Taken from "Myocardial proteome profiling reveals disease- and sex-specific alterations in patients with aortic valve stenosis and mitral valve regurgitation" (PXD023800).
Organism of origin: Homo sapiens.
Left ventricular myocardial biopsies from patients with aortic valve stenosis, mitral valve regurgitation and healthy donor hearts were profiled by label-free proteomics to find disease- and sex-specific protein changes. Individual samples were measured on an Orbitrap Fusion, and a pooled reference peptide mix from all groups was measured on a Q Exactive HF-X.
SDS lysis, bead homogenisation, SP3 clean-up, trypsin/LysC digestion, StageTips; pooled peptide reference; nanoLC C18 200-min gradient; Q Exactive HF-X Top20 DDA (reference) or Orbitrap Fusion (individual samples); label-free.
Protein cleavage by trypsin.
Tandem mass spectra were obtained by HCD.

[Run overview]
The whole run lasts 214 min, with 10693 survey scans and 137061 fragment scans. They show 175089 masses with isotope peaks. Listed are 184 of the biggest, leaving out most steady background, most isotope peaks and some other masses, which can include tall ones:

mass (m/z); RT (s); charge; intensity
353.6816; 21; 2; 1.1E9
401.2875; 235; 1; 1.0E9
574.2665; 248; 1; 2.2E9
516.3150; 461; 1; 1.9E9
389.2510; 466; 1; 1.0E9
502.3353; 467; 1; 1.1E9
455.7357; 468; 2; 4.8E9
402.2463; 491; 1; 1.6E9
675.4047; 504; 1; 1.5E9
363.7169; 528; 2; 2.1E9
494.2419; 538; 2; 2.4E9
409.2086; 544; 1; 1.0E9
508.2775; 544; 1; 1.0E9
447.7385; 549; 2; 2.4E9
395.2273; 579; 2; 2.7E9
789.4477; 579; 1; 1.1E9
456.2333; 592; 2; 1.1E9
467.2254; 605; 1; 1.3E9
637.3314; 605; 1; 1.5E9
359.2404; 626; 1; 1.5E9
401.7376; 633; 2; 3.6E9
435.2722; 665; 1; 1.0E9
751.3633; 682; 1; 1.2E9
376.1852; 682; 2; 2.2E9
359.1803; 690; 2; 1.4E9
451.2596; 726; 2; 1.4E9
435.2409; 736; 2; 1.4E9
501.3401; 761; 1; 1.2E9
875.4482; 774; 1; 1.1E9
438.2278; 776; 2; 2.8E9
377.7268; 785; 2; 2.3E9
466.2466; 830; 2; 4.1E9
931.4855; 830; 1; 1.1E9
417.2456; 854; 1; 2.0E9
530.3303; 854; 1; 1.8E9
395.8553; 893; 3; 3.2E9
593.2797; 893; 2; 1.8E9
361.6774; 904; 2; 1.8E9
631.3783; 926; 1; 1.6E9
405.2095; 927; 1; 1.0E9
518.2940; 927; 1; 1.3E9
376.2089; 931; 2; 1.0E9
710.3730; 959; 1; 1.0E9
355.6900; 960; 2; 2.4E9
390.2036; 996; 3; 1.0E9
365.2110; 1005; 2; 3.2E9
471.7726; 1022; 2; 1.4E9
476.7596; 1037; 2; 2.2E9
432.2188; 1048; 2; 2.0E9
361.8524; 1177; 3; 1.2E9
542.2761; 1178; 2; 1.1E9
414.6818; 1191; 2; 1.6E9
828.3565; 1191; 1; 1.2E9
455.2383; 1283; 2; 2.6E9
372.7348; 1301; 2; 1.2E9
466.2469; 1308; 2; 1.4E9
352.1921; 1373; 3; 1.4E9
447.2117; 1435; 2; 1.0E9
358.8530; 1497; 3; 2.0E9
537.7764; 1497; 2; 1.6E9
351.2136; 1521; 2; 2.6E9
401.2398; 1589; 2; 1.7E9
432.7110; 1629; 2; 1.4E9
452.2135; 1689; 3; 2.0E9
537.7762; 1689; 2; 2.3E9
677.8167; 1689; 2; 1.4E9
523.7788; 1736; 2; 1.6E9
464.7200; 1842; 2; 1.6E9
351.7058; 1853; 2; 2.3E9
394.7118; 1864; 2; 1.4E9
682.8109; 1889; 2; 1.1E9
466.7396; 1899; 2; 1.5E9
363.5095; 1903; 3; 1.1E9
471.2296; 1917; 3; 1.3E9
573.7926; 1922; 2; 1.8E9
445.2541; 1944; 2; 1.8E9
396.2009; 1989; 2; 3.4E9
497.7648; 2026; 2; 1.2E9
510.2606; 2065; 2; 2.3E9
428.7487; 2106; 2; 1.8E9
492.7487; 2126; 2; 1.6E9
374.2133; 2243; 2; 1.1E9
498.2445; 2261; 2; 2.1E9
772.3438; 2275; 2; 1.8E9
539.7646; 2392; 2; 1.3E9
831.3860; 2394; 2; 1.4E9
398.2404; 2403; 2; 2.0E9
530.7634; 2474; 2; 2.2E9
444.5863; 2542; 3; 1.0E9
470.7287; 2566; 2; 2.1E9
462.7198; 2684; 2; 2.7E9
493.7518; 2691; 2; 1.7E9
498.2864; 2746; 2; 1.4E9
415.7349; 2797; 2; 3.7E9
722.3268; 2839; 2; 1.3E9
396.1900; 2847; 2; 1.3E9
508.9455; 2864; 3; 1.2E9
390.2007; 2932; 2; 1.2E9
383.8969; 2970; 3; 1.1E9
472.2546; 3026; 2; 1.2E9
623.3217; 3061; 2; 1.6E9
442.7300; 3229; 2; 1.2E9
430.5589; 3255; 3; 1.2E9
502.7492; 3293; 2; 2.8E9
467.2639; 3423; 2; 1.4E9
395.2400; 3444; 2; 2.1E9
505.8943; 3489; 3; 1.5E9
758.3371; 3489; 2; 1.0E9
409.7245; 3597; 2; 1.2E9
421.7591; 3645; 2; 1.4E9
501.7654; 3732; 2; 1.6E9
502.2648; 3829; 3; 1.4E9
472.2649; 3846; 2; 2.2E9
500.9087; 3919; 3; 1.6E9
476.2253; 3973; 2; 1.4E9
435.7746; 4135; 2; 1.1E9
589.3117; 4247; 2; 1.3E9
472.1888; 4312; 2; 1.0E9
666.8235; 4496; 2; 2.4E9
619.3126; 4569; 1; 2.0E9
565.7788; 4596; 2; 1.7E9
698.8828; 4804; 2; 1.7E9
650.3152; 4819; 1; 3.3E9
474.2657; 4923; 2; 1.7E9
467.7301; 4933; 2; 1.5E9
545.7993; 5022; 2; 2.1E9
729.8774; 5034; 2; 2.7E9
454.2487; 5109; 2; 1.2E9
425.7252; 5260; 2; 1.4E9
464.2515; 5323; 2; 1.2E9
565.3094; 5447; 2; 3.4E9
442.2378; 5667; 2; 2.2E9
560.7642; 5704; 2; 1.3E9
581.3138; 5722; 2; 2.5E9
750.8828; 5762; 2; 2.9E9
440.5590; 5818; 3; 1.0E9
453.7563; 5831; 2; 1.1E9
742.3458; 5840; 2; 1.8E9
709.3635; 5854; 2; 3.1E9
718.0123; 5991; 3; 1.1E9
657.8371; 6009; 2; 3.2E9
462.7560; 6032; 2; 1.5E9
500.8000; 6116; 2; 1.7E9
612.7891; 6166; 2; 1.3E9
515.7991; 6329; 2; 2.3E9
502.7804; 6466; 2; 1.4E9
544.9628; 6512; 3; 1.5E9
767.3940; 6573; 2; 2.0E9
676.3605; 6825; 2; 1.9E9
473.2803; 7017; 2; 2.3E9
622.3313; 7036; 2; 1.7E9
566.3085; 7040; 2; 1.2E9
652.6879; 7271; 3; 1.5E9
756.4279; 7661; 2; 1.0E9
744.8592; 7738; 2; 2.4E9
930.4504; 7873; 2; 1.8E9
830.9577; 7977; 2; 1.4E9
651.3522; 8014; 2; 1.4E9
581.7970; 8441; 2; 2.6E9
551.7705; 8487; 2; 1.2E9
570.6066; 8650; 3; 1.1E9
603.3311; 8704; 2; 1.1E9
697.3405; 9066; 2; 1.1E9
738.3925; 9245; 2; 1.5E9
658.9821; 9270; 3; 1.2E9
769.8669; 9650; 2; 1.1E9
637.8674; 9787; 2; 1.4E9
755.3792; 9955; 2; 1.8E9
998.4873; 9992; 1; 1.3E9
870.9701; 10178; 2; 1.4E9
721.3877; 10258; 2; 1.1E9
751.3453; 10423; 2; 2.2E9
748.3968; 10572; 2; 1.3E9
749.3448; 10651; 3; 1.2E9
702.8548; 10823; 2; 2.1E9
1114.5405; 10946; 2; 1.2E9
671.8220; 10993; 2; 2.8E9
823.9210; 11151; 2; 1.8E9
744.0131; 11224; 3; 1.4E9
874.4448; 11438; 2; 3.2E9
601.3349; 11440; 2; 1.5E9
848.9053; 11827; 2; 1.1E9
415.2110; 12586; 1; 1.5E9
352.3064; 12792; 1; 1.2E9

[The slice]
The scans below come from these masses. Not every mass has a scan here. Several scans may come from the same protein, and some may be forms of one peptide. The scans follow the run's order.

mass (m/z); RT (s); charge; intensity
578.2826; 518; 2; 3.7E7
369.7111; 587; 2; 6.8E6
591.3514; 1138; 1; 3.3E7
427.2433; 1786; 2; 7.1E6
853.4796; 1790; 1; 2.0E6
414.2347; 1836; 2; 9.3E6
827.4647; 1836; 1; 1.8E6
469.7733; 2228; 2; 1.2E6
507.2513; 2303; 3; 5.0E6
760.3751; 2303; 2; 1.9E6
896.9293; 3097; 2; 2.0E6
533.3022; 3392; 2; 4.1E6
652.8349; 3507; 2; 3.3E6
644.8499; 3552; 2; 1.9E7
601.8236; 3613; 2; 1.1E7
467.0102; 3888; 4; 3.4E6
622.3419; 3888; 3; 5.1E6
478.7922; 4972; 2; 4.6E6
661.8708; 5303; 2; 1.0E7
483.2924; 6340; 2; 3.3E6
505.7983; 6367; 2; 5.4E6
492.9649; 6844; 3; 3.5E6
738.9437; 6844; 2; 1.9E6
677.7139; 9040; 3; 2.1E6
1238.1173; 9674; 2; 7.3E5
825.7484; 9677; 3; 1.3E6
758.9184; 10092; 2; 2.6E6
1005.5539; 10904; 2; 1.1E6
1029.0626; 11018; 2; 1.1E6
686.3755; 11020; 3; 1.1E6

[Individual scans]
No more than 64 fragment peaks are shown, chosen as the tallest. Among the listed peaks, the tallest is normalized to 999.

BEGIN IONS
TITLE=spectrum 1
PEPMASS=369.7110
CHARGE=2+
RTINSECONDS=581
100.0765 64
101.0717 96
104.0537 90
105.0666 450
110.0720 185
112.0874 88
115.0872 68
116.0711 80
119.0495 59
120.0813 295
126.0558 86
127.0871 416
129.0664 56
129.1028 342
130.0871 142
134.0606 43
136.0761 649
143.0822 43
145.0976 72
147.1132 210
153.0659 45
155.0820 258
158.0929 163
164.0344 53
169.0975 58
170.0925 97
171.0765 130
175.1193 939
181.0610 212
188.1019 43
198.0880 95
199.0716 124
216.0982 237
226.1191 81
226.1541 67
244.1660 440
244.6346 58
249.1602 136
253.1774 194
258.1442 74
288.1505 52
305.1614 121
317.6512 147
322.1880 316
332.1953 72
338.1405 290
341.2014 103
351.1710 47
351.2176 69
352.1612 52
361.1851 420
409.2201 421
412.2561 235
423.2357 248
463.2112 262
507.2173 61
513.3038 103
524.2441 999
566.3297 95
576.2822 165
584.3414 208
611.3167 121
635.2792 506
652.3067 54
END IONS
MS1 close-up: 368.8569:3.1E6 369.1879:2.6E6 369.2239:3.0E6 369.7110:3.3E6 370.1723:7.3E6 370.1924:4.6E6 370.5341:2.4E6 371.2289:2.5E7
Possible sequences:
* GPATPAPK (0.99)
Fragment annotation:
127.0871 → a2
129.1028 → y1-H2O
130.0871 → y1-NH3
147.1132 → y1
155.0820 → b2
226.1191 → b3
226.1541 → y2-H2O
244.1660 → y2
332.1953 → y7-H2O^2
341.2014 → y7^2
412.2561 → y4
513.3038 → y5
566.3297 → y6-H2O
584.3414 → y6

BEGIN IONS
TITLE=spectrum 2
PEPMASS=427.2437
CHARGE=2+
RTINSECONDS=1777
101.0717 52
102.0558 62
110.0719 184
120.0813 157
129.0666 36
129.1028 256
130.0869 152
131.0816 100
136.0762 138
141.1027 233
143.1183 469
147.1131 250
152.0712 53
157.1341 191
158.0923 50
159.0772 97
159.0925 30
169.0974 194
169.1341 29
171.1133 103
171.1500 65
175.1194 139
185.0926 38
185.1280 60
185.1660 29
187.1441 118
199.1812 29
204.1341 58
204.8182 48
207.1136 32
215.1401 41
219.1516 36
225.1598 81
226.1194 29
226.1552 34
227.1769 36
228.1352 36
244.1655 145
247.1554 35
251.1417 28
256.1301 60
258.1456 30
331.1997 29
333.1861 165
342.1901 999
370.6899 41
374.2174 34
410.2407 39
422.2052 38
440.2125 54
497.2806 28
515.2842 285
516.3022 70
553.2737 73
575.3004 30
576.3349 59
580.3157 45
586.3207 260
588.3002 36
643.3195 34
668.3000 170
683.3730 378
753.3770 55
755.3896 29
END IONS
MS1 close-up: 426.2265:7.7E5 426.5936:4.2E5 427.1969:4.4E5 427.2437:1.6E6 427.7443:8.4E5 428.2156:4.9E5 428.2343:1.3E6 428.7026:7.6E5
Possible sequences:
* GIPASPSPK (0.99)
Fragment annotation:
129.1028 → y1-H2O
130.0869 → y1-NH3
131.0816 → AS-CO internal
141.1027 → PA-CO internal
143.1183 → a2
147.1131 → y1
159.0772 → AS internal
169.0974 → PA internal
171.1133 → b2
185.0926 → SP internal
226.1552 → y2-H2O
244.1655 → y2
256.1301 → PAS internal
258.1456 → y5^2
331.1997 → y3
333.1861 → y7-H2O^2
342.1901 → y7^2
410.2407 → y4-H2O
440.2125 → PASPS internal
515.2842 → y5
586.3207 → y6
683.3730 → y7

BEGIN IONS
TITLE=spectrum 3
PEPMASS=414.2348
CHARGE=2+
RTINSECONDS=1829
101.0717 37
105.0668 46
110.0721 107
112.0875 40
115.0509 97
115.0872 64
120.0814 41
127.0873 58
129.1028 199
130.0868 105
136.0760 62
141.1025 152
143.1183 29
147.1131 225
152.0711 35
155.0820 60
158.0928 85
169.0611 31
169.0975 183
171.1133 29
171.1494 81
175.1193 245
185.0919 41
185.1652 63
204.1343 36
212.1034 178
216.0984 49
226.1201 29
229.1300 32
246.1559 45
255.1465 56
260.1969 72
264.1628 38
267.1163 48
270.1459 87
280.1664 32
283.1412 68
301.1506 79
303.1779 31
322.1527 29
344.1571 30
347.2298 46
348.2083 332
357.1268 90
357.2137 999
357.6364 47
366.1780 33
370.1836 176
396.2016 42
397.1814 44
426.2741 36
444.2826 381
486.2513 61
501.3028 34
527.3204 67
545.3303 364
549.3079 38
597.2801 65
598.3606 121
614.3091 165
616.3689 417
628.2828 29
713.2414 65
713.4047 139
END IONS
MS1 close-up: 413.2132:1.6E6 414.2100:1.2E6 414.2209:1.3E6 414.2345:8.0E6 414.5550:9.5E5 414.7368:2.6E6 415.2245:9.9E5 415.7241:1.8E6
Possible sequences:
* GGPATPSLK (0.99)
Fragment annotation:
115.0509 → b2
127.0873 → GP-CO internal
129.1028 → y1-H2O
130.0868 → y1-NH3
141.1025 → PA-CO internal
147.1131 → y1
155.0820 → GP internal
169.0975 → PA internal
185.0919 → PS internal
212.1034 → b3
226.1201 → GPA internal
255.1465 → a4
260.1969 → y2
264.1628 → y5-H2O^2
270.1459 → PAT internal
283.1412 → b4
347.2298 → y3
348.2083 → y7-H2O^2
357.2137 → y7^2
366.1780 → b5-H2O
426.2741 → y4-H2O
444.2826 → y4
527.3204 → y5-H2O
545.3303 → y5
598.3606 → y6-H2O
616.3689 → y6

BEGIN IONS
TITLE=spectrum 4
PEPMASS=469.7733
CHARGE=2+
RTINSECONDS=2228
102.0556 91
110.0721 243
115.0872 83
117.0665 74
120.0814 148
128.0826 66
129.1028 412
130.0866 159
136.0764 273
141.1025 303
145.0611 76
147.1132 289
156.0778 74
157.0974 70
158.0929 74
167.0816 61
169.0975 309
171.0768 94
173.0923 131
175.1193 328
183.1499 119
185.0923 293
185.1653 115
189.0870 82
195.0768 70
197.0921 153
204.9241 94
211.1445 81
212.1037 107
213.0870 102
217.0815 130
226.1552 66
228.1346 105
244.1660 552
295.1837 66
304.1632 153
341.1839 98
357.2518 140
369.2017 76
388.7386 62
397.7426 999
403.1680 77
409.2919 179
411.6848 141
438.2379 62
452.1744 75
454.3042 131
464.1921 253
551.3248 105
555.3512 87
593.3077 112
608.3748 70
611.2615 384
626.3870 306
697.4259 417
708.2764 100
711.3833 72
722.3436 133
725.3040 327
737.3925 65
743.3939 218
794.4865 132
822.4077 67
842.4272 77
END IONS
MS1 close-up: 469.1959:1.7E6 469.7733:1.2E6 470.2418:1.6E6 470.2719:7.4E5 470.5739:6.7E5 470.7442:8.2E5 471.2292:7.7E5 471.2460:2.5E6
Possible sequences:
* GSPAATPLPK (0.90)
Fragment annotation:
117.0665 → a2
129.1028 → y1-H2O
130.0866 → y1-NH3
145.0611 → b2
147.1132 → y1
226.1552 → y2-H2O
244.1660 → y2
341.1839 → PAAT internal
357.2518 → y3
388.7386 → y8-H2O^2
397.7426 → y8^2
438.2379 → PAATP internal
454.3042 → y4
555.3512 → y5
608.3748 → y6-H2O
626.3870 → y6
697.4259 → y7
794.4865 → y8

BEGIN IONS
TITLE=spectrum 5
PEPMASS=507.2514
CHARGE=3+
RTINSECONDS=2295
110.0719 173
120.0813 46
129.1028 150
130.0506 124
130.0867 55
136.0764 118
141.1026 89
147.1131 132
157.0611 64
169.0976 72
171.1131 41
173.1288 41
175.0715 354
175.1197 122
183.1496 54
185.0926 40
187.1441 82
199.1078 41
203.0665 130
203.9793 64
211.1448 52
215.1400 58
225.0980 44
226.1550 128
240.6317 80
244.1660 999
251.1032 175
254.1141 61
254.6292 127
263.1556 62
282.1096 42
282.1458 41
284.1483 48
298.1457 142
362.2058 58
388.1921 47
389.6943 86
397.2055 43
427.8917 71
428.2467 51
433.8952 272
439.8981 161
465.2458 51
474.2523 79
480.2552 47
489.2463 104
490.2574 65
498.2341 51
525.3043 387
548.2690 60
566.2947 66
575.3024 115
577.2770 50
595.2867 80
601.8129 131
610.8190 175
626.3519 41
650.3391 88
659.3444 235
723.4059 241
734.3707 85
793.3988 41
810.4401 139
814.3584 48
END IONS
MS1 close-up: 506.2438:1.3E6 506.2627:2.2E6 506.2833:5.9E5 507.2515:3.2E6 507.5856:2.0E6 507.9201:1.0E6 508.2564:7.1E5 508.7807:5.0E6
Possible sequences:
* DSPATTHSPTPPSPK (0.99)
Fragment annotation:
110.0719 → imm(H)
129.1028 → y1-H2O
130.0867 → y1-NH3
141.1026 → PA-CO internal
147.1131 → y1
169.0976 → PA internal
171.1131 → PT-CO internal
175.0715 → a2
185.0926 → SP internal
199.1078 → PT internal
203.0665 → b2
225.0980 → HS internal
226.1550 → y2-H2O
244.1660 → y2
263.1556 → y5^2
282.1096 → b3-H2O
282.1458 → PPS internal
362.2058 → y7^2
397.2055 → y8-NH3^2
428.2467 → y4
439.8981 → y13^3
465.2458 → y9-H2O^2
474.2523 → y9^2
525.3043 → y5
566.2947 → y11-H2O^2
575.3024 → y11^2
595.2867 → PATTHS internal
601.8129 → y12-H2O^2
610.8190 → y12^2
626.3519 → y6
650.3391 → y13-H2O^2
659.3444 → y13^2
723.4059 → y7
810.4401 → y8

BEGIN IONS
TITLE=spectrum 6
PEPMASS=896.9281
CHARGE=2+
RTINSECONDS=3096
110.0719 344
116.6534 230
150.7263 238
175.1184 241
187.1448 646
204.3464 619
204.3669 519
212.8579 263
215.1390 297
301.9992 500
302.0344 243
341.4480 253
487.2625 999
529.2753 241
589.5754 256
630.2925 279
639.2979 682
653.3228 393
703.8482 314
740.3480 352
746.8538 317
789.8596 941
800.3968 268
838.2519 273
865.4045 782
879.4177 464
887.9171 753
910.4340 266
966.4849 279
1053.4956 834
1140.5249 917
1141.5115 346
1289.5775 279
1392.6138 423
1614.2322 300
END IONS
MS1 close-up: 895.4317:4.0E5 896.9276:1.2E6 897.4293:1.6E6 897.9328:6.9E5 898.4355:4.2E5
Possible sequences:
* TISVDHSSTGASYPSQR (0.99)
Fragment annotation:
110.0719 → imm(H)
175.1184 → y1
187.1448 → a2
215.1390 → b2
487.2625 → y4
630.2925 → y12-H2O^2
639.2979 → y12^2
653.3228 → b6
740.3480 → b7
789.8596 → y15^2
887.9171 → prec-H2O^2
910.4340 → b9-H2O
1053.4956 → y10
1140.5249 → y11
1392.6138 → y13

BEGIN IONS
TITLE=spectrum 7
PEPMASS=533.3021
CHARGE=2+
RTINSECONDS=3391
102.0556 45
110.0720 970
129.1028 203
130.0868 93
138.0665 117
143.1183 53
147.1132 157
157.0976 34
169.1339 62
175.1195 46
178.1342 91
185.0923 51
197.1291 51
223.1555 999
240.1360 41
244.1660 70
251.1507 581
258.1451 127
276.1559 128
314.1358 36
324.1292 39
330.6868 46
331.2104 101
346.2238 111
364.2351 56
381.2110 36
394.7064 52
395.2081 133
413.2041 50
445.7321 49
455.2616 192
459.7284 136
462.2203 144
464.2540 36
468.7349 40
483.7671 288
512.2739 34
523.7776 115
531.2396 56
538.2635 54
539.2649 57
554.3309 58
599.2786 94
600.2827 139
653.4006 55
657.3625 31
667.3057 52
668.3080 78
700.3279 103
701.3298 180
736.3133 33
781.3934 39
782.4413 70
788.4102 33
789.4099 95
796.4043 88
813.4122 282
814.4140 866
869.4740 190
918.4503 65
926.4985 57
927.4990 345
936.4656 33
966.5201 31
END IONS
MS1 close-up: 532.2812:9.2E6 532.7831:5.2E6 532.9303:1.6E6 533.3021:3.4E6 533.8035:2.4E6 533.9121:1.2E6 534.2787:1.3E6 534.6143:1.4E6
Possible sequences:
* VPSEVVPNPK (0.99)
Fragment annotation:
102.0556 → imm(E)
129.1028 → y1-H2O
130.0868 → y1-NH3
147.1132 → y1
169.1339 → a2
197.1291 → b2
244.1660 → y2
413.2041 → b4
455.2616 → y4
483.7671 → y9^2
512.2739 → b5
554.3309 → y5
653.4006 → y6
782.4413 → y7
869.4740 → y8
966.5201 → y9

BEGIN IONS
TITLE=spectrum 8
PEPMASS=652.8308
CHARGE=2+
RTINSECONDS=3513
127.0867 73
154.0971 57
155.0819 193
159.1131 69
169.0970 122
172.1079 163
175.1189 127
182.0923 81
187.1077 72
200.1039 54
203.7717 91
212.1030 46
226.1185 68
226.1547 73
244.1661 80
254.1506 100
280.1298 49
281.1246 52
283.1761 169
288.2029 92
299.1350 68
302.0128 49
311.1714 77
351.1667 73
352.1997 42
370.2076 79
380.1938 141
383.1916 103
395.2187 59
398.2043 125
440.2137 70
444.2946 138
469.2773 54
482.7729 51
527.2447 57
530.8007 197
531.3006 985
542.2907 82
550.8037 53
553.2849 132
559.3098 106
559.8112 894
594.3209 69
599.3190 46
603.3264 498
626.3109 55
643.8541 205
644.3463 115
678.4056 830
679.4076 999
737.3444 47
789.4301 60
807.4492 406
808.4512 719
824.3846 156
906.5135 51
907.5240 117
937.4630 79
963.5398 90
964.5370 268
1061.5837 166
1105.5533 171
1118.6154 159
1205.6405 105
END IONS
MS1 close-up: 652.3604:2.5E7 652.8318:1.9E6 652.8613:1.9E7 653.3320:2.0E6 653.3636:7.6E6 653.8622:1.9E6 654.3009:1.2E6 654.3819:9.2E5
Possible sequences:
* QAPALSMTSSSPK (0.90)
Fragment annotation:
172.1079 → a2
182.0923 → b2-H2O
200.1039 → b2
226.1547 → y2-H2O
244.1661 → y2
280.1298 → b3-NH3
351.1667 → b4-NH3
553.2849 → y11^2
737.3444 → y7
824.3846 → y8
937.4630 → y9
1105.5533 → y11

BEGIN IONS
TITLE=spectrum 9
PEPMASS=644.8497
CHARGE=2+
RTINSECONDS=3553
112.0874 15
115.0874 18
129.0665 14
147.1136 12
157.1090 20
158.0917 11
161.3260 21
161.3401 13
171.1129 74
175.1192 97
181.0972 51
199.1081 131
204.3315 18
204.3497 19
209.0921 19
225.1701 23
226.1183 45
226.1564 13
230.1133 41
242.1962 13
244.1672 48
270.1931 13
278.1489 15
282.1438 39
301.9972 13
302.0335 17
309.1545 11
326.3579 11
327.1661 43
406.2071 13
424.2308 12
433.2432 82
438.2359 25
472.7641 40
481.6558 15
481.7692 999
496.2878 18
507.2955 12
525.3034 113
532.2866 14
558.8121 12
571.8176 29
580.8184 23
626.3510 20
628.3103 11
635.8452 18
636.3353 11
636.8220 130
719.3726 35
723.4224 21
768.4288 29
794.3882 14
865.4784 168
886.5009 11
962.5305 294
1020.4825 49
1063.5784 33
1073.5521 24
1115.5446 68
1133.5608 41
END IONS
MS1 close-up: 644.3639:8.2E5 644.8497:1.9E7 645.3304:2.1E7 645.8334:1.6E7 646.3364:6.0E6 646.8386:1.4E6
Possible sequences:
* GAPTPPAATPPSPK (0.99)
Fragment annotation:
129.0665 → b2
147.1136 → y1
171.1129 → PT-CO internal
181.0972 → PT-H2O internal
199.1081 → PT internal
226.1183 → b3
226.1564 → y2-H2O
244.1672 → y2
282.1438 → PPS internal
309.1545 → b4-H2O
327.1661 → b4
406.2071 → b5-H2O
433.2432 → y9^2
438.2359 → PPAAT internal
472.7641 → y10-H2O^2
481.7692 → y10^2
507.2955 → y5-H2O
525.3034 → y5
571.8176 → y12-H2O^2
580.8184 → y12^2
626.3510 → y6
635.8452 → prec-H2O^2
636.3353 → prec-NH3^2
768.4288 → y8
865.4784 → y9
962.5305 → y10
1063.5784 → y11

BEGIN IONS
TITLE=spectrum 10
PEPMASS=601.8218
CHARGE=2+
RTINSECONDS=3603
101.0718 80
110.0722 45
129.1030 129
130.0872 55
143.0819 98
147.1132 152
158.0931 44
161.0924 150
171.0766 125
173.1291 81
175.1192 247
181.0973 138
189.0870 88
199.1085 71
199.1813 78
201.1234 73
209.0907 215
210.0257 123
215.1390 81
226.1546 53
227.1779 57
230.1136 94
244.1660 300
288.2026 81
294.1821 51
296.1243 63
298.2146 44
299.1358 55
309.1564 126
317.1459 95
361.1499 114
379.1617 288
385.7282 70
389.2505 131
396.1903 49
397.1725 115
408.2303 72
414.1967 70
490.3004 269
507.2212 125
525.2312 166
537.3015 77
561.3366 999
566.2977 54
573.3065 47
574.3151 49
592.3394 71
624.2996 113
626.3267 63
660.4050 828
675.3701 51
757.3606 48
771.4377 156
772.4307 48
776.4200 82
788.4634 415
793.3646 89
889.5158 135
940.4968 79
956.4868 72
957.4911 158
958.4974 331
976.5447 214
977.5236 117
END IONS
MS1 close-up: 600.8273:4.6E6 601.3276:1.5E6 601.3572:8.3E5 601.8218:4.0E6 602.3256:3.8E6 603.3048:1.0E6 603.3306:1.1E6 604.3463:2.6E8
Possible sequences:
* EPSTQVATTLR (0.99)
Fragment annotation:
101.0718 → imm(Q)
158.0931 → y1-NH3
161.0924 → ST-CO internal
171.0766 → ST-H2O internal
175.1192 → y1
189.0870 → ST internal
199.1085 → a2
209.0907 → b2-H2O
215.1390 → TL internal
230.1136 → TQ internal
288.2026 → y2
296.1243 → b3-H2O
299.1358 → STQ-H2O internal
317.1459 → STQ internal
385.7282 → y7-H2O^2
389.2505 → y3
397.1725 → b4-H2O
414.1967 → PSTQ internal
490.3004 → y4
525.2312 → b5-H2O
537.3015 → y10^2
561.3366 → y5
624.2996 → b6-H2O
660.4050 → y6
771.4377 → y7-NH3
788.4634 → y7
889.5158 → y8
976.5447 → y9

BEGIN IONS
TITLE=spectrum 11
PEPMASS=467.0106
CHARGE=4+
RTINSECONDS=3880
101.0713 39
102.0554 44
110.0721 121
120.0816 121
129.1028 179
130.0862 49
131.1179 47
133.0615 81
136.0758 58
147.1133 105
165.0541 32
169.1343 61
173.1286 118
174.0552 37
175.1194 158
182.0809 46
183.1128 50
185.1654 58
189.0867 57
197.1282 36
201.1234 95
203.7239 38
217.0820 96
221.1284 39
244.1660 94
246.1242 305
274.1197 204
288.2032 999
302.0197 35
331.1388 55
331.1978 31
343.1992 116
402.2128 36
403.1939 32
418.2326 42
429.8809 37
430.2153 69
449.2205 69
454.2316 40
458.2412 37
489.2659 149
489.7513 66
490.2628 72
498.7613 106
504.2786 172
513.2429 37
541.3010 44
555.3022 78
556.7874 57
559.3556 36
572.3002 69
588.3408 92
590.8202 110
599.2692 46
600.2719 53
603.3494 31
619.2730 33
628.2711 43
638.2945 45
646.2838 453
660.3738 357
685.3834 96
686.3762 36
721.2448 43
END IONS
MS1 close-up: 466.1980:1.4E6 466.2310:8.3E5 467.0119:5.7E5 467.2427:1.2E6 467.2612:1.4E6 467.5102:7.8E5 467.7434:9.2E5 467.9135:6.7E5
Possible sequences:
* KVDGISHTSALAPVASSPK (0.99)
Fragment annotation:
110.0721 → imm(H)
129.1028 → y1-H2O
130.0862 → y1-NH3
147.1133 → y1
244.1660 → y2
331.1978 → y3
343.1992 → b3
418.2326 → y4
454.2316 → b9-H2O^2
489.2659 → y5
489.7513 → b10-H2O^2
498.7613 → b10^2
555.3022 → b11^2
588.3408 → y6
590.8202 → b12^2
685.3834 → y7

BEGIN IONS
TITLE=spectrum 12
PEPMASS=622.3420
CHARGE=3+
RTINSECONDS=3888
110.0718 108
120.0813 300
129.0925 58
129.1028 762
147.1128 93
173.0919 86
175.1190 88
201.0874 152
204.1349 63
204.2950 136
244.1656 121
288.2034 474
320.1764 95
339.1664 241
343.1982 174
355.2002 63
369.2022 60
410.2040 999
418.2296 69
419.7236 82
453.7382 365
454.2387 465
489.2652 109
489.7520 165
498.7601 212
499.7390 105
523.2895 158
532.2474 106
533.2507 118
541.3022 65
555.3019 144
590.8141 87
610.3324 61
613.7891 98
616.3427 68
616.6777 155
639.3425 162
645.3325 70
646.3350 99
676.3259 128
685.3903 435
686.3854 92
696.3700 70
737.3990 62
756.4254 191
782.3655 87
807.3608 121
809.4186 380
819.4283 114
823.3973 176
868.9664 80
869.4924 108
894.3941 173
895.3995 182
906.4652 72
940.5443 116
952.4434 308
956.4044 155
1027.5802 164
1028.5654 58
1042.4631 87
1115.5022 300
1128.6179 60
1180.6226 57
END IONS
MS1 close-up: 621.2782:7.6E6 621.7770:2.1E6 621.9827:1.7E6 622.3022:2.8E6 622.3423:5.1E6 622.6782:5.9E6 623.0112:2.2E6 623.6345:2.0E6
The same neutral mass as scan 11, in a different charge state and at about the same time. Shared peaks include that scan's b10^2, b11^2, b12^2, y1, y2, y4, y5 and y7.
Possible sequences:
* KVDGISHTSALAPVASSPK (0.99)
Fragment annotation:
110.0718 → imm(H)
129.1028 → y1-H2O
147.1128 → y1
244.1656 → y2
343.1982 → b3
355.2002 → PVAS internal
369.2022 → b7^2
418.2296 → y4
419.7236 → b8^2
454.2387 → b9-H2O^2
489.2652 → y5
489.7520 → b10-H2O^2
498.7601 → b10^2
555.3019 → b11^2
590.8141 → b12^2
616.3427 → prec-H2O^3
639.3425 → b13^2
685.3903 → y7
737.3990 → b7
756.4254 → y8
819.4283 → y17^2
868.9664 → y18^2
940.5443 → y10
1027.5802 → y11
1128.6179 → y12
1180.6226 → b12

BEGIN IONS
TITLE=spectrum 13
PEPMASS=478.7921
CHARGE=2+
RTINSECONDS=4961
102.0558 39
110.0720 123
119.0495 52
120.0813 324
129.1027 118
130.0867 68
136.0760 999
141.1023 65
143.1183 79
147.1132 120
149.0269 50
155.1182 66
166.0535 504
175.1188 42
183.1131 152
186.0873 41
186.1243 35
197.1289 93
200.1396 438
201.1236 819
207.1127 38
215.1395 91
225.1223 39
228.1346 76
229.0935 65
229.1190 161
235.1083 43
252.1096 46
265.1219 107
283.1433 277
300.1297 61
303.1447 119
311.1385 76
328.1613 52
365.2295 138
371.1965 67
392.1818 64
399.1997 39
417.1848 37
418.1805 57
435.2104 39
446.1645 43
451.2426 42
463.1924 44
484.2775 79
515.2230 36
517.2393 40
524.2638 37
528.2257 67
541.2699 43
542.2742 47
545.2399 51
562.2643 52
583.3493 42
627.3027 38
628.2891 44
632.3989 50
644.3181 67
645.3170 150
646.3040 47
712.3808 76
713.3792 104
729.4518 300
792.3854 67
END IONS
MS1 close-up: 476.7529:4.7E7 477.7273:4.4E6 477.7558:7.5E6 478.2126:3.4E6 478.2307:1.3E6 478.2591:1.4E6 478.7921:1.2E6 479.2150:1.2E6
Possible sequences:
* NLPSSVLVK (0.90)
Fragment annotation:
129.1027 → y1-H2O
130.0867 → y1-NH3
147.1132 → y1
200.1396 → a2
228.1346 → b2
365.2295 → y7^2
632.3989 → y6
729.4518 → y7

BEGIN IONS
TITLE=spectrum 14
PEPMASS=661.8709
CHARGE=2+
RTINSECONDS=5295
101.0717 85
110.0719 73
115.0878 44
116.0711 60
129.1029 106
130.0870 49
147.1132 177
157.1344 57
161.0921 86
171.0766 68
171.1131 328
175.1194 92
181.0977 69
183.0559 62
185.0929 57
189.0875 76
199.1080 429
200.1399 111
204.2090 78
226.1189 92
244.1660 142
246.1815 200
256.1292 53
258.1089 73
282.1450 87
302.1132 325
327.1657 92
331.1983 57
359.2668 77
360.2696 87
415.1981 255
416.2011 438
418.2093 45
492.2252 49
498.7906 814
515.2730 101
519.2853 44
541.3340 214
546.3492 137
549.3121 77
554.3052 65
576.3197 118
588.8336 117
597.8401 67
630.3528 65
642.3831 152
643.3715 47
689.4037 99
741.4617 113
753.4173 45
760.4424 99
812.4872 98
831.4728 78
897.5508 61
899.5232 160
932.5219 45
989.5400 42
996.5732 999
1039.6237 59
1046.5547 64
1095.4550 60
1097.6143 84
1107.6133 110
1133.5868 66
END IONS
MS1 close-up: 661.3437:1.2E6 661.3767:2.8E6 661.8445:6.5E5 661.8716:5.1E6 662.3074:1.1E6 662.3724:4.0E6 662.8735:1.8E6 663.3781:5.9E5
Possible sequences:
* GAPTPSAVTPLSPK (0.99)
Fragment annotation:
101.0717 → a2
129.1029 → y1-H2O
130.0870 → y1-NH3
147.1132 → y1
171.1131 → AV internal
181.0977 → PT-H2O internal
185.0929 → PS internal
199.1080 → PT internal
226.1189 → b3
244.1660 → y2
256.1292 → PSA internal
327.1657 → b4
331.1983 → y3
498.7906 → y10^2
541.3340 → y5
549.3121 → y11^2
588.8336 → y12-H2O^2
597.8401 → y12^2
642.3831 → y6
812.4872 → y8
899.5232 → y9
996.5732 → y10
1097.6143 → y11
Likely interfering peptide: STSGGTAALGC[Carbamidomethyl]LVK, 2+, precursor 661.34. Ions: b2 189.0875, y2 246.1815, y3 359.2668, y5 576.3197, y6 689.4037, y7 760.4424, y8 831.4728, y9 932.5219, y10 989.5400

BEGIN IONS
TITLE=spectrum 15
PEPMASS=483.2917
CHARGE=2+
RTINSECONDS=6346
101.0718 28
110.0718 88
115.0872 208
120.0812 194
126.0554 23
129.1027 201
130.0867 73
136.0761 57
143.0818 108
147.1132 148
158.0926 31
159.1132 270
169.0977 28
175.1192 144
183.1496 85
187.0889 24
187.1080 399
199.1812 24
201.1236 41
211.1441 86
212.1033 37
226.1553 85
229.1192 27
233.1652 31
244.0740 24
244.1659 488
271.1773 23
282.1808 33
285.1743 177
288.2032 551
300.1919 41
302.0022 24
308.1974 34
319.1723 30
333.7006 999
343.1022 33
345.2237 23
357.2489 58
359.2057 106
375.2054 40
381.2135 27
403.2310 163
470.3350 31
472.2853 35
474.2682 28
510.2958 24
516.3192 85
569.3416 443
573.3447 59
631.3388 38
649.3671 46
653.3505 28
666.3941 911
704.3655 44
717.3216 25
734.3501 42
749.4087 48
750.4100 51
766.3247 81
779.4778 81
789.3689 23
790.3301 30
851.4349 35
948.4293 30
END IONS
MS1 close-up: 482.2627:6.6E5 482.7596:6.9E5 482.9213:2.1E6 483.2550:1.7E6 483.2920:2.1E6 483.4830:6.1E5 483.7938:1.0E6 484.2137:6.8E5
Possible sequences:
* SVIPPLPSR (0.99)
Fragment annotation:
158.0926 → y1-NH3
159.1132 → a2
169.0977 → b2-H2O
175.1192 → y1
183.1496 → IP-CO internal
187.1080 → b2
211.1441 → IP internal
282.1808 → b3-H2O
285.1743 → y5^2
300.1919 → b3
308.1974 → IPP internal
333.7006 → y6^2
359.2057 → y3
472.2853 → y4
569.3416 → y5
649.3671 → y6-NH3
666.3941 → y6
779.4778 → y7

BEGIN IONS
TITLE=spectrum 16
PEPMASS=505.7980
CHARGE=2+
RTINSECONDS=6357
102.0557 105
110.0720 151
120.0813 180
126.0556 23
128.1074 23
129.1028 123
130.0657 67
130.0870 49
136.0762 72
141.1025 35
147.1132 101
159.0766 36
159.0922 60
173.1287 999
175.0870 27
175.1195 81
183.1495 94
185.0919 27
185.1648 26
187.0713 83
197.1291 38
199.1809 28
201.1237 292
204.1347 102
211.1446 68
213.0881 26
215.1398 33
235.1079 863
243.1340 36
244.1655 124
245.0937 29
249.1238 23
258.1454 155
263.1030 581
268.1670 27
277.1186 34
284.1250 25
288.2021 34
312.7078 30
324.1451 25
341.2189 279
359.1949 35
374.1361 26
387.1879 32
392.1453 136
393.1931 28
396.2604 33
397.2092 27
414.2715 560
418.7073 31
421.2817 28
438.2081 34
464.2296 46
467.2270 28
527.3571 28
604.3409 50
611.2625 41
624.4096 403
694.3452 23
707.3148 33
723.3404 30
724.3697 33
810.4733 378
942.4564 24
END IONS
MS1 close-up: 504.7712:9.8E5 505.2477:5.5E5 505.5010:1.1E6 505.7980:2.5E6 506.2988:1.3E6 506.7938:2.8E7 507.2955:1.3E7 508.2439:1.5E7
Possible sequences:
* SLGEPLPIGK (0.99)
Fragment annotation:
102.0557 → imm(E)
129.1028 → y1-H2O
130.0870 → y1-NH3
147.1132 → y1
159.0766 → GE-CO internal
173.1287 → a2
183.1495 → PL-CO internal
187.0713 → GE internal
201.1237 → b2
204.1347 → y2
211.1446 → PL internal
258.1454 → b3
268.1670 → PIG internal
284.1250 → GEP internal
312.7078 → y6^2
359.1949 → a4
387.1879 → b4
396.2604 → y4-H2O
397.2092 → LGEP internal
414.2715 → y4
421.2817 → PLPI internal
527.3571 → y5
624.4096 → y6
810.4733 → y8

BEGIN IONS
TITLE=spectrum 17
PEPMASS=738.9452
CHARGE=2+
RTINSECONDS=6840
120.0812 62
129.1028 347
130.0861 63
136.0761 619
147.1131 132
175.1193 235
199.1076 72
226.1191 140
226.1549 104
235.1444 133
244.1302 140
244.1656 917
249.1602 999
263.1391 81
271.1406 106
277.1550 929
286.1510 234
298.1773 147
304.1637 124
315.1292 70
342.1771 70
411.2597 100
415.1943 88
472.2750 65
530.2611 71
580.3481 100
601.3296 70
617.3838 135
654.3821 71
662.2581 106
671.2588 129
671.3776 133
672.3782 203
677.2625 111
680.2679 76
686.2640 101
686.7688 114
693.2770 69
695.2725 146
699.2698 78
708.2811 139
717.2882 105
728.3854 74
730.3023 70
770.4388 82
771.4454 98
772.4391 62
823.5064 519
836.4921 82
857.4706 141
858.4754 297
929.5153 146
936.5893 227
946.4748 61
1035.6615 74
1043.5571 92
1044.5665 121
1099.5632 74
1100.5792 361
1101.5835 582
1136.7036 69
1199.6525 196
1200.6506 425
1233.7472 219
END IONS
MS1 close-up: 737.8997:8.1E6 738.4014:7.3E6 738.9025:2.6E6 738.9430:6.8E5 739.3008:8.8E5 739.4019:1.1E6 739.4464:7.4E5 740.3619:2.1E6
Possible sequences:
* KDPTVLPLVQAAPK (0.99)
Fragment annotation:
129.1028 → y1-H2O
130.0861 → y1-NH3
147.1131 → y1
226.1191 → b2-H2O
226.1549 → y2-H2O
244.1302 → b2
244.1656 → y2
271.1406 → QAA internal
298.1773 → y3-NH3
411.2597 → PTVL internal
580.3481 → PLVQAA internal
617.3838 → y12^2
654.3821 → b6
823.5064 → y8
936.5893 → y9
1035.6615 → y10
1136.7036 → y11
1233.7472 → y12
Likely interfering peptide: IYVGNASVAQDIPK, 2+, precursor 737.90. Ions: b2 277.1550, y4 472.2750, y6 671.3776, y7 770.4388, y8 857.4706

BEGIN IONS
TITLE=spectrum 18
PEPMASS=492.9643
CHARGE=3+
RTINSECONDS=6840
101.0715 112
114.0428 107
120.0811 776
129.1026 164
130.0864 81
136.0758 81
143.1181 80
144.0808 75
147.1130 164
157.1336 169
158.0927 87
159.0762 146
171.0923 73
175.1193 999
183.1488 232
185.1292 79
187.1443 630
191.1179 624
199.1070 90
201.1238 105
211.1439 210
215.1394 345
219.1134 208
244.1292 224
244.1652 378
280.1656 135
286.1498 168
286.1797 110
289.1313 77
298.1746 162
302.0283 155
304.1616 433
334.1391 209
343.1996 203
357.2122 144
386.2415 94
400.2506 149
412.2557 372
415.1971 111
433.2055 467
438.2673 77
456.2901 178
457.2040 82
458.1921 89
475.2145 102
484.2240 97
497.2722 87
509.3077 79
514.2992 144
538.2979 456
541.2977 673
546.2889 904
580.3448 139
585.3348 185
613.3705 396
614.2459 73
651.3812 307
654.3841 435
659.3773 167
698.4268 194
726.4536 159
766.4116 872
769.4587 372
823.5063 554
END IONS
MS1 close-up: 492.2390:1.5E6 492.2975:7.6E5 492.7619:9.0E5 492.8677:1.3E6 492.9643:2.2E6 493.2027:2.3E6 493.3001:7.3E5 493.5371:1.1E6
Same neutral mass as scan 17, in a different charge state and at about the same time. The peaks in common include that scan's b2, b6, y1, y2 and y8.
Possible sequences:
* KDPTVLPLVQAAPK (0.99)
Fragment annotation:
101.0715 → imm(Q)
129.1026 → y1-H2O
130.0864 → y1-NH3
147.1130 → y1
171.0923 → b3^2
244.1292 → b2
244.1652 → y2
298.1746 → y3-NH3
386.2415 → y4
412.2557 → y8^2
497.2722 → y5-NH3
509.3077 → PLVQA internal
514.2992 → y5
541.2977 → b5
580.3448 → PLVQAA internal
613.3705 → y6
654.3841 → b6
726.4536 → y7
823.5063 → y8

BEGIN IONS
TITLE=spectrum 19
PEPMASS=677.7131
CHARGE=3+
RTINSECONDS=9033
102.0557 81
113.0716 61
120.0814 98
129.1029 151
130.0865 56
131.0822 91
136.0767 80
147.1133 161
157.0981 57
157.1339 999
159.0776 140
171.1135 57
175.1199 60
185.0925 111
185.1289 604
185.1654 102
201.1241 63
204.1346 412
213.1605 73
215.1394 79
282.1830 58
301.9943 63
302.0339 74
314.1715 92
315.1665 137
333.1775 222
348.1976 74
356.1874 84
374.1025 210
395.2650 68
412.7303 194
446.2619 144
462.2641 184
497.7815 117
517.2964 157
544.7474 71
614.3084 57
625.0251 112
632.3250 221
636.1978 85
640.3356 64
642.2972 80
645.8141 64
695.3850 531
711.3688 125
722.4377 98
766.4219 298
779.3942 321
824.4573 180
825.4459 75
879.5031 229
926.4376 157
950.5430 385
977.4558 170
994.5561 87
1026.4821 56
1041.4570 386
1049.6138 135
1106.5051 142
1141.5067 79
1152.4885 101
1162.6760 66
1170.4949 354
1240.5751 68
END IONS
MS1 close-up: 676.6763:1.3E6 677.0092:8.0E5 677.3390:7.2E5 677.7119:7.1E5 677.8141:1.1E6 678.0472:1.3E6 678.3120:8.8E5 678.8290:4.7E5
Possible sequences:
* GTPSSSAPLALVALAPHSVQK (0.90)
Fragment annotation:
129.1029 → y1-H2O
130.0865 → y1-NH3
131.0822 → a2
147.1133 → y1
159.0776 → b2
282.1830 → APL internal
315.1665 → SVQ internal
348.1976 → y6^2
395.2650 → PLAL internal
625.0251 → y19^3
695.3850 → y6
722.4377 → y14^2
766.4219 → y7
879.5031 → y8
950.5430 → y9
1049.6138 → y10
Likely interfering peptide: ALEDM[Oxidation]FDALEGK, 2+, precursor 677.81. Ions: b2 185.1289, y2 204.1346, b3 314.1715, y3 333.1775, y4 446.2619, y5 517.2964, y6 632.3250, y7 779.3942, y9 1041.4570, y10 1170.4949

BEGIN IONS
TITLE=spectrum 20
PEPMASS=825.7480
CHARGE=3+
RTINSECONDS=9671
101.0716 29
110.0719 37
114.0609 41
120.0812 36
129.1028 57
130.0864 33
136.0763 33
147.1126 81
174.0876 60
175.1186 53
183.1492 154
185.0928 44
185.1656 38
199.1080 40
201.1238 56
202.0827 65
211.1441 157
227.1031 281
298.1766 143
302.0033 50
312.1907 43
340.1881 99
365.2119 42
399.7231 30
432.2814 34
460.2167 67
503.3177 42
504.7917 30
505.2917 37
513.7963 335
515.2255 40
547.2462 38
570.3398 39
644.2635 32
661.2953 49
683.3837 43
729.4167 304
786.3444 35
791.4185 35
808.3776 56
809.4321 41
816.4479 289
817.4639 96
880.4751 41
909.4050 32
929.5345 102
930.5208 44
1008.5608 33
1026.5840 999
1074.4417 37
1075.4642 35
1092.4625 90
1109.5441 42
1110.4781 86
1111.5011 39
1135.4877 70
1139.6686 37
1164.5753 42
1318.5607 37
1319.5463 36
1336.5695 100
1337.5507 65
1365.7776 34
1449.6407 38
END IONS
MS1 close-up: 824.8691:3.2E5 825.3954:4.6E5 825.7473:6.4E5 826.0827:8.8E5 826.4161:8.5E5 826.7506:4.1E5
Possible sequences:
* NSPSFQSTSSSPEIPLSPEATLAK (0.90)
Fragment annotation:
101.0716 → imm(Q)
120.0812 → imm(F)
129.1028 → y1-H2O
130.0864 → y1-NH3
147.1126 → y1
174.0876 → a2
183.1492 → IP-CO internal
185.0928 → SP internal
199.1080 → PE-CO internal
201.1238 → y2-NH3
202.0827 → b2
211.1441 → IP internal
227.1031 → PE internal
298.1766 → PLS internal
340.1881 → PEI internal
365.2119 → y7^2
399.7231 → y8-H2O^2
432.2814 → y4
460.2167 → PSFQ internal
503.3177 → y5
504.7917 → y10-H2O^2
505.2917 → y10-H2O^2 13C
513.7963 → y10^2
515.2255 → b5-H2O
570.3398 → y11^2
644.2635 → b6-NH3
661.2953 → b6
683.3837 → y13^2
729.4167 → y7
816.4479 → y8
929.5345 → y9
1026.5840 → y10
1092.4625 → b11-H2O
1110.4781 → b11
1139.6686 → y11
1318.5607 → b13-H2O
1319.5463 → b13-NH3
1336.5695 → b13
1365.7776 → y13
1449.6407 → b14

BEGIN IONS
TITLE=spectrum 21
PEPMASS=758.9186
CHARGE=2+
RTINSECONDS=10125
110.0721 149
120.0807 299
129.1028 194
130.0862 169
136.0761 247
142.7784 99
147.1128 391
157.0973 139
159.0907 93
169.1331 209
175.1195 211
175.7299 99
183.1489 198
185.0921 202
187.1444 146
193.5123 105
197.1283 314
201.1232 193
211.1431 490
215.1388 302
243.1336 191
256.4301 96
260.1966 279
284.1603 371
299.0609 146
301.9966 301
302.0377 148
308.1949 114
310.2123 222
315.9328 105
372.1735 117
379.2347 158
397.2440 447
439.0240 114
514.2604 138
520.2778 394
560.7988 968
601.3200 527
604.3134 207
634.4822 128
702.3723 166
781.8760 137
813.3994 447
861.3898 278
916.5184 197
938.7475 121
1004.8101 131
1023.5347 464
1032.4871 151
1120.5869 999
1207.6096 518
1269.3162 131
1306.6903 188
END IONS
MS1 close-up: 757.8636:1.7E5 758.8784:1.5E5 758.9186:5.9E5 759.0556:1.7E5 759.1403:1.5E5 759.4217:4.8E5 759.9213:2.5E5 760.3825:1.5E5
Possible sequences:
* IPVSPPLPDPEDLK (0.99)
Fragment annotation:
129.1028 → y1-H2O
130.0862 → y1-NH3
147.1128 → y1
157.0973 → SP-CO internal
169.1331 → PV-CO internal
183.1489 → a2
185.0921 → SP internal
197.1283 → PV internal
211.1431 → b2
260.1966 → y2
284.1603 → PVS internal
308.1949 → PPL internal
310.2123 → b3
379.2347 → b4-H2O
397.2440 → b4
520.2778 → PPLPD internal
560.7988 → y10^2
601.3200 → y5
604.3134 → y11^2
702.3723 → y13^2
813.3994 → y7
916.5184 → b9
1023.5347 → y9
1120.5869 → y10
1207.6096 → y11
1306.6903 → y12

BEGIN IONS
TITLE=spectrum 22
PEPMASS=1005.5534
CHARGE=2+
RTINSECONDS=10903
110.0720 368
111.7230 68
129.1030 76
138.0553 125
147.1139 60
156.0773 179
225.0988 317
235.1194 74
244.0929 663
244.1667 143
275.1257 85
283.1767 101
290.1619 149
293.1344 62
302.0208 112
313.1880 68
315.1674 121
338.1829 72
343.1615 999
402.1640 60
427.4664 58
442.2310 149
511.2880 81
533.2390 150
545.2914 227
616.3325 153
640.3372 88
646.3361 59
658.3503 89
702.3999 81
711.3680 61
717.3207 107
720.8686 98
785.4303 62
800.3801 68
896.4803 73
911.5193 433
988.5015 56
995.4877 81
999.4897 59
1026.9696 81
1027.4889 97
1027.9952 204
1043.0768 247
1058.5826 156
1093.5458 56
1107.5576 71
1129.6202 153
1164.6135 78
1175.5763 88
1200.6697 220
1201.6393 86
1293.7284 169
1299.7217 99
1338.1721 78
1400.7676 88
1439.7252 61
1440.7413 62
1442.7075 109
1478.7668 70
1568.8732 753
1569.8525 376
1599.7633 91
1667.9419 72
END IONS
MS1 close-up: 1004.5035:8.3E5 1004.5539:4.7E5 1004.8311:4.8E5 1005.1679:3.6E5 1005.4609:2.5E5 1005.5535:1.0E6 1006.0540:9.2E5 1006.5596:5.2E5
Possible sequences:
* NEVVPATVAAFPVVAPSVDK (0.99)
Fragment annotation:
129.1030 → y1-H2O
147.1139 → y1
244.0929 → b2
315.1674 → a3
343.1615 → b3
442.2310 → b4
511.2880 → PATVAA internal
545.2914 → y5
616.3325 → y6
711.3680 → b7
911.5193 → y9
1058.5826 → y10
1129.6202 → y11
1200.6697 → y12
1299.7217 → y13
1400.7676 → y14
1568.8732 → y16
1667.9419 → y17

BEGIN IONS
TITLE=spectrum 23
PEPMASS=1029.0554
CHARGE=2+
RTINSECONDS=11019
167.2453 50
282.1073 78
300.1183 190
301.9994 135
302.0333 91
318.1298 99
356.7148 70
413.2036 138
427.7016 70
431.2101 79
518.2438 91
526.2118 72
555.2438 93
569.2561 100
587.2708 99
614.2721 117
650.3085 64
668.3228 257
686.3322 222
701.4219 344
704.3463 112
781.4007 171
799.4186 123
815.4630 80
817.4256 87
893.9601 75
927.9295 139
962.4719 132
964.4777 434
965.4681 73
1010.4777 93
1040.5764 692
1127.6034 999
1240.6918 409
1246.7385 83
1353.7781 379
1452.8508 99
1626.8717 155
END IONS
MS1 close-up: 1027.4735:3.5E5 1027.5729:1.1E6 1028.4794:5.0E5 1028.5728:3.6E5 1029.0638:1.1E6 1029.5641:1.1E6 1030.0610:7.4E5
Possible sequences:
* DTTISSVLISPQNPGSLSLK (0.90)
Fragment annotation:
300.1183 → b3-H2O
318.1298 → b3
413.2036 → b4-H2O
431.2101 → b4
518.2438 → b5
587.2708 → b6-H2O
686.3322 → b7-H2O
701.4219 → y7
704.3463 → b7
799.4186 → b8-H2O
815.4630 → y8
817.4256 → b8
1040.5764 → y10
1127.6034 → y11
1240.6918 → y12
1353.7781 → y13
1452.8508 → y14

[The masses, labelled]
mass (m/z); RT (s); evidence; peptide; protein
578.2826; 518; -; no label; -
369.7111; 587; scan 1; GPATPAPK; NACA
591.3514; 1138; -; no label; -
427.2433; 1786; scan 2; GIPASPSPK; NACA
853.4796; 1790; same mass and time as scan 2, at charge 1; GIPASPSPK; NACA
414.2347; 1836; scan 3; GGPATPSLK; NACA
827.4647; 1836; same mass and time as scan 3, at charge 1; GGPATPSLK; NACA
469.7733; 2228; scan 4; GSPAATPLPK; NACA
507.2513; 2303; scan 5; DSPATTHSPTPPSPK; NACA
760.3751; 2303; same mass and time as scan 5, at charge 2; DSPATTHSPTPPSPK; NACA
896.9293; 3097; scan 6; TISVDHSSTGASYPSQR; NACA
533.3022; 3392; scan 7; VPSEVVPNPK; NACA
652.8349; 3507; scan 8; QAPALSMTSSSPK; NACA
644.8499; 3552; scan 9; GAPTPPAATPPSPK; NACA
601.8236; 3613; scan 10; EPSTQVATTLR; NACA
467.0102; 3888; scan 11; KVDGISHTSALAPVASSPK; NACA
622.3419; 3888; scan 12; KVDGISHTSALAPVASSPK; NACA
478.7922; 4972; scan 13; NLPSSVLVK; NACA
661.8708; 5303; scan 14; GAPTPSAVTPLSPK; NACA
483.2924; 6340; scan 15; SVIPPLPSR; NACA
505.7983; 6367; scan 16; SLGEPLPIGK; NACA
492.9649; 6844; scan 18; KDPTVLPLVQAAPK; NACA
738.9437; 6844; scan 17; KDPTVLPLVQAAPK; NACA
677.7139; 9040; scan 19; GTPSSSAPLALVALAPHSVQK; NACA
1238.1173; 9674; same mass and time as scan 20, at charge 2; NSPSFQSTSSSPEIPLSPEATLAK; NACA
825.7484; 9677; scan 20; NSPSFQSTSSSPEIPLSPEATLAK; NACA
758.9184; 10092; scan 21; IPVSPPLPDPEDLK; NACA
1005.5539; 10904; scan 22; NEVVPATVAAFPVVAPSVDK; NACA
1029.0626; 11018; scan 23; DTTISSVLISPQNPGSLSLK; NACA
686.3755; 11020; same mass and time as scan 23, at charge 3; DTTISSVLISPQNPGSLSLK; NACA

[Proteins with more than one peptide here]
- Scans 1, 2, 3, 4, 5, 6, 7, 8, 9, 10, 11, 12, 13, 14, 15, 16, 17, 18, 19, 20, 21, 22 and 23: 21 peptides of Nascent polypeptide-associated complex subunit alpha, muscle-specific form (NACA, E9PAV3). These scans cover residues 129-149, 191-200, 248-267, 338-383, 492-525, 555-592, 594-603, 750-768, 848-876, 899-919, 929-951, 1045-1054 and 1069-1077 of its 2078 residues.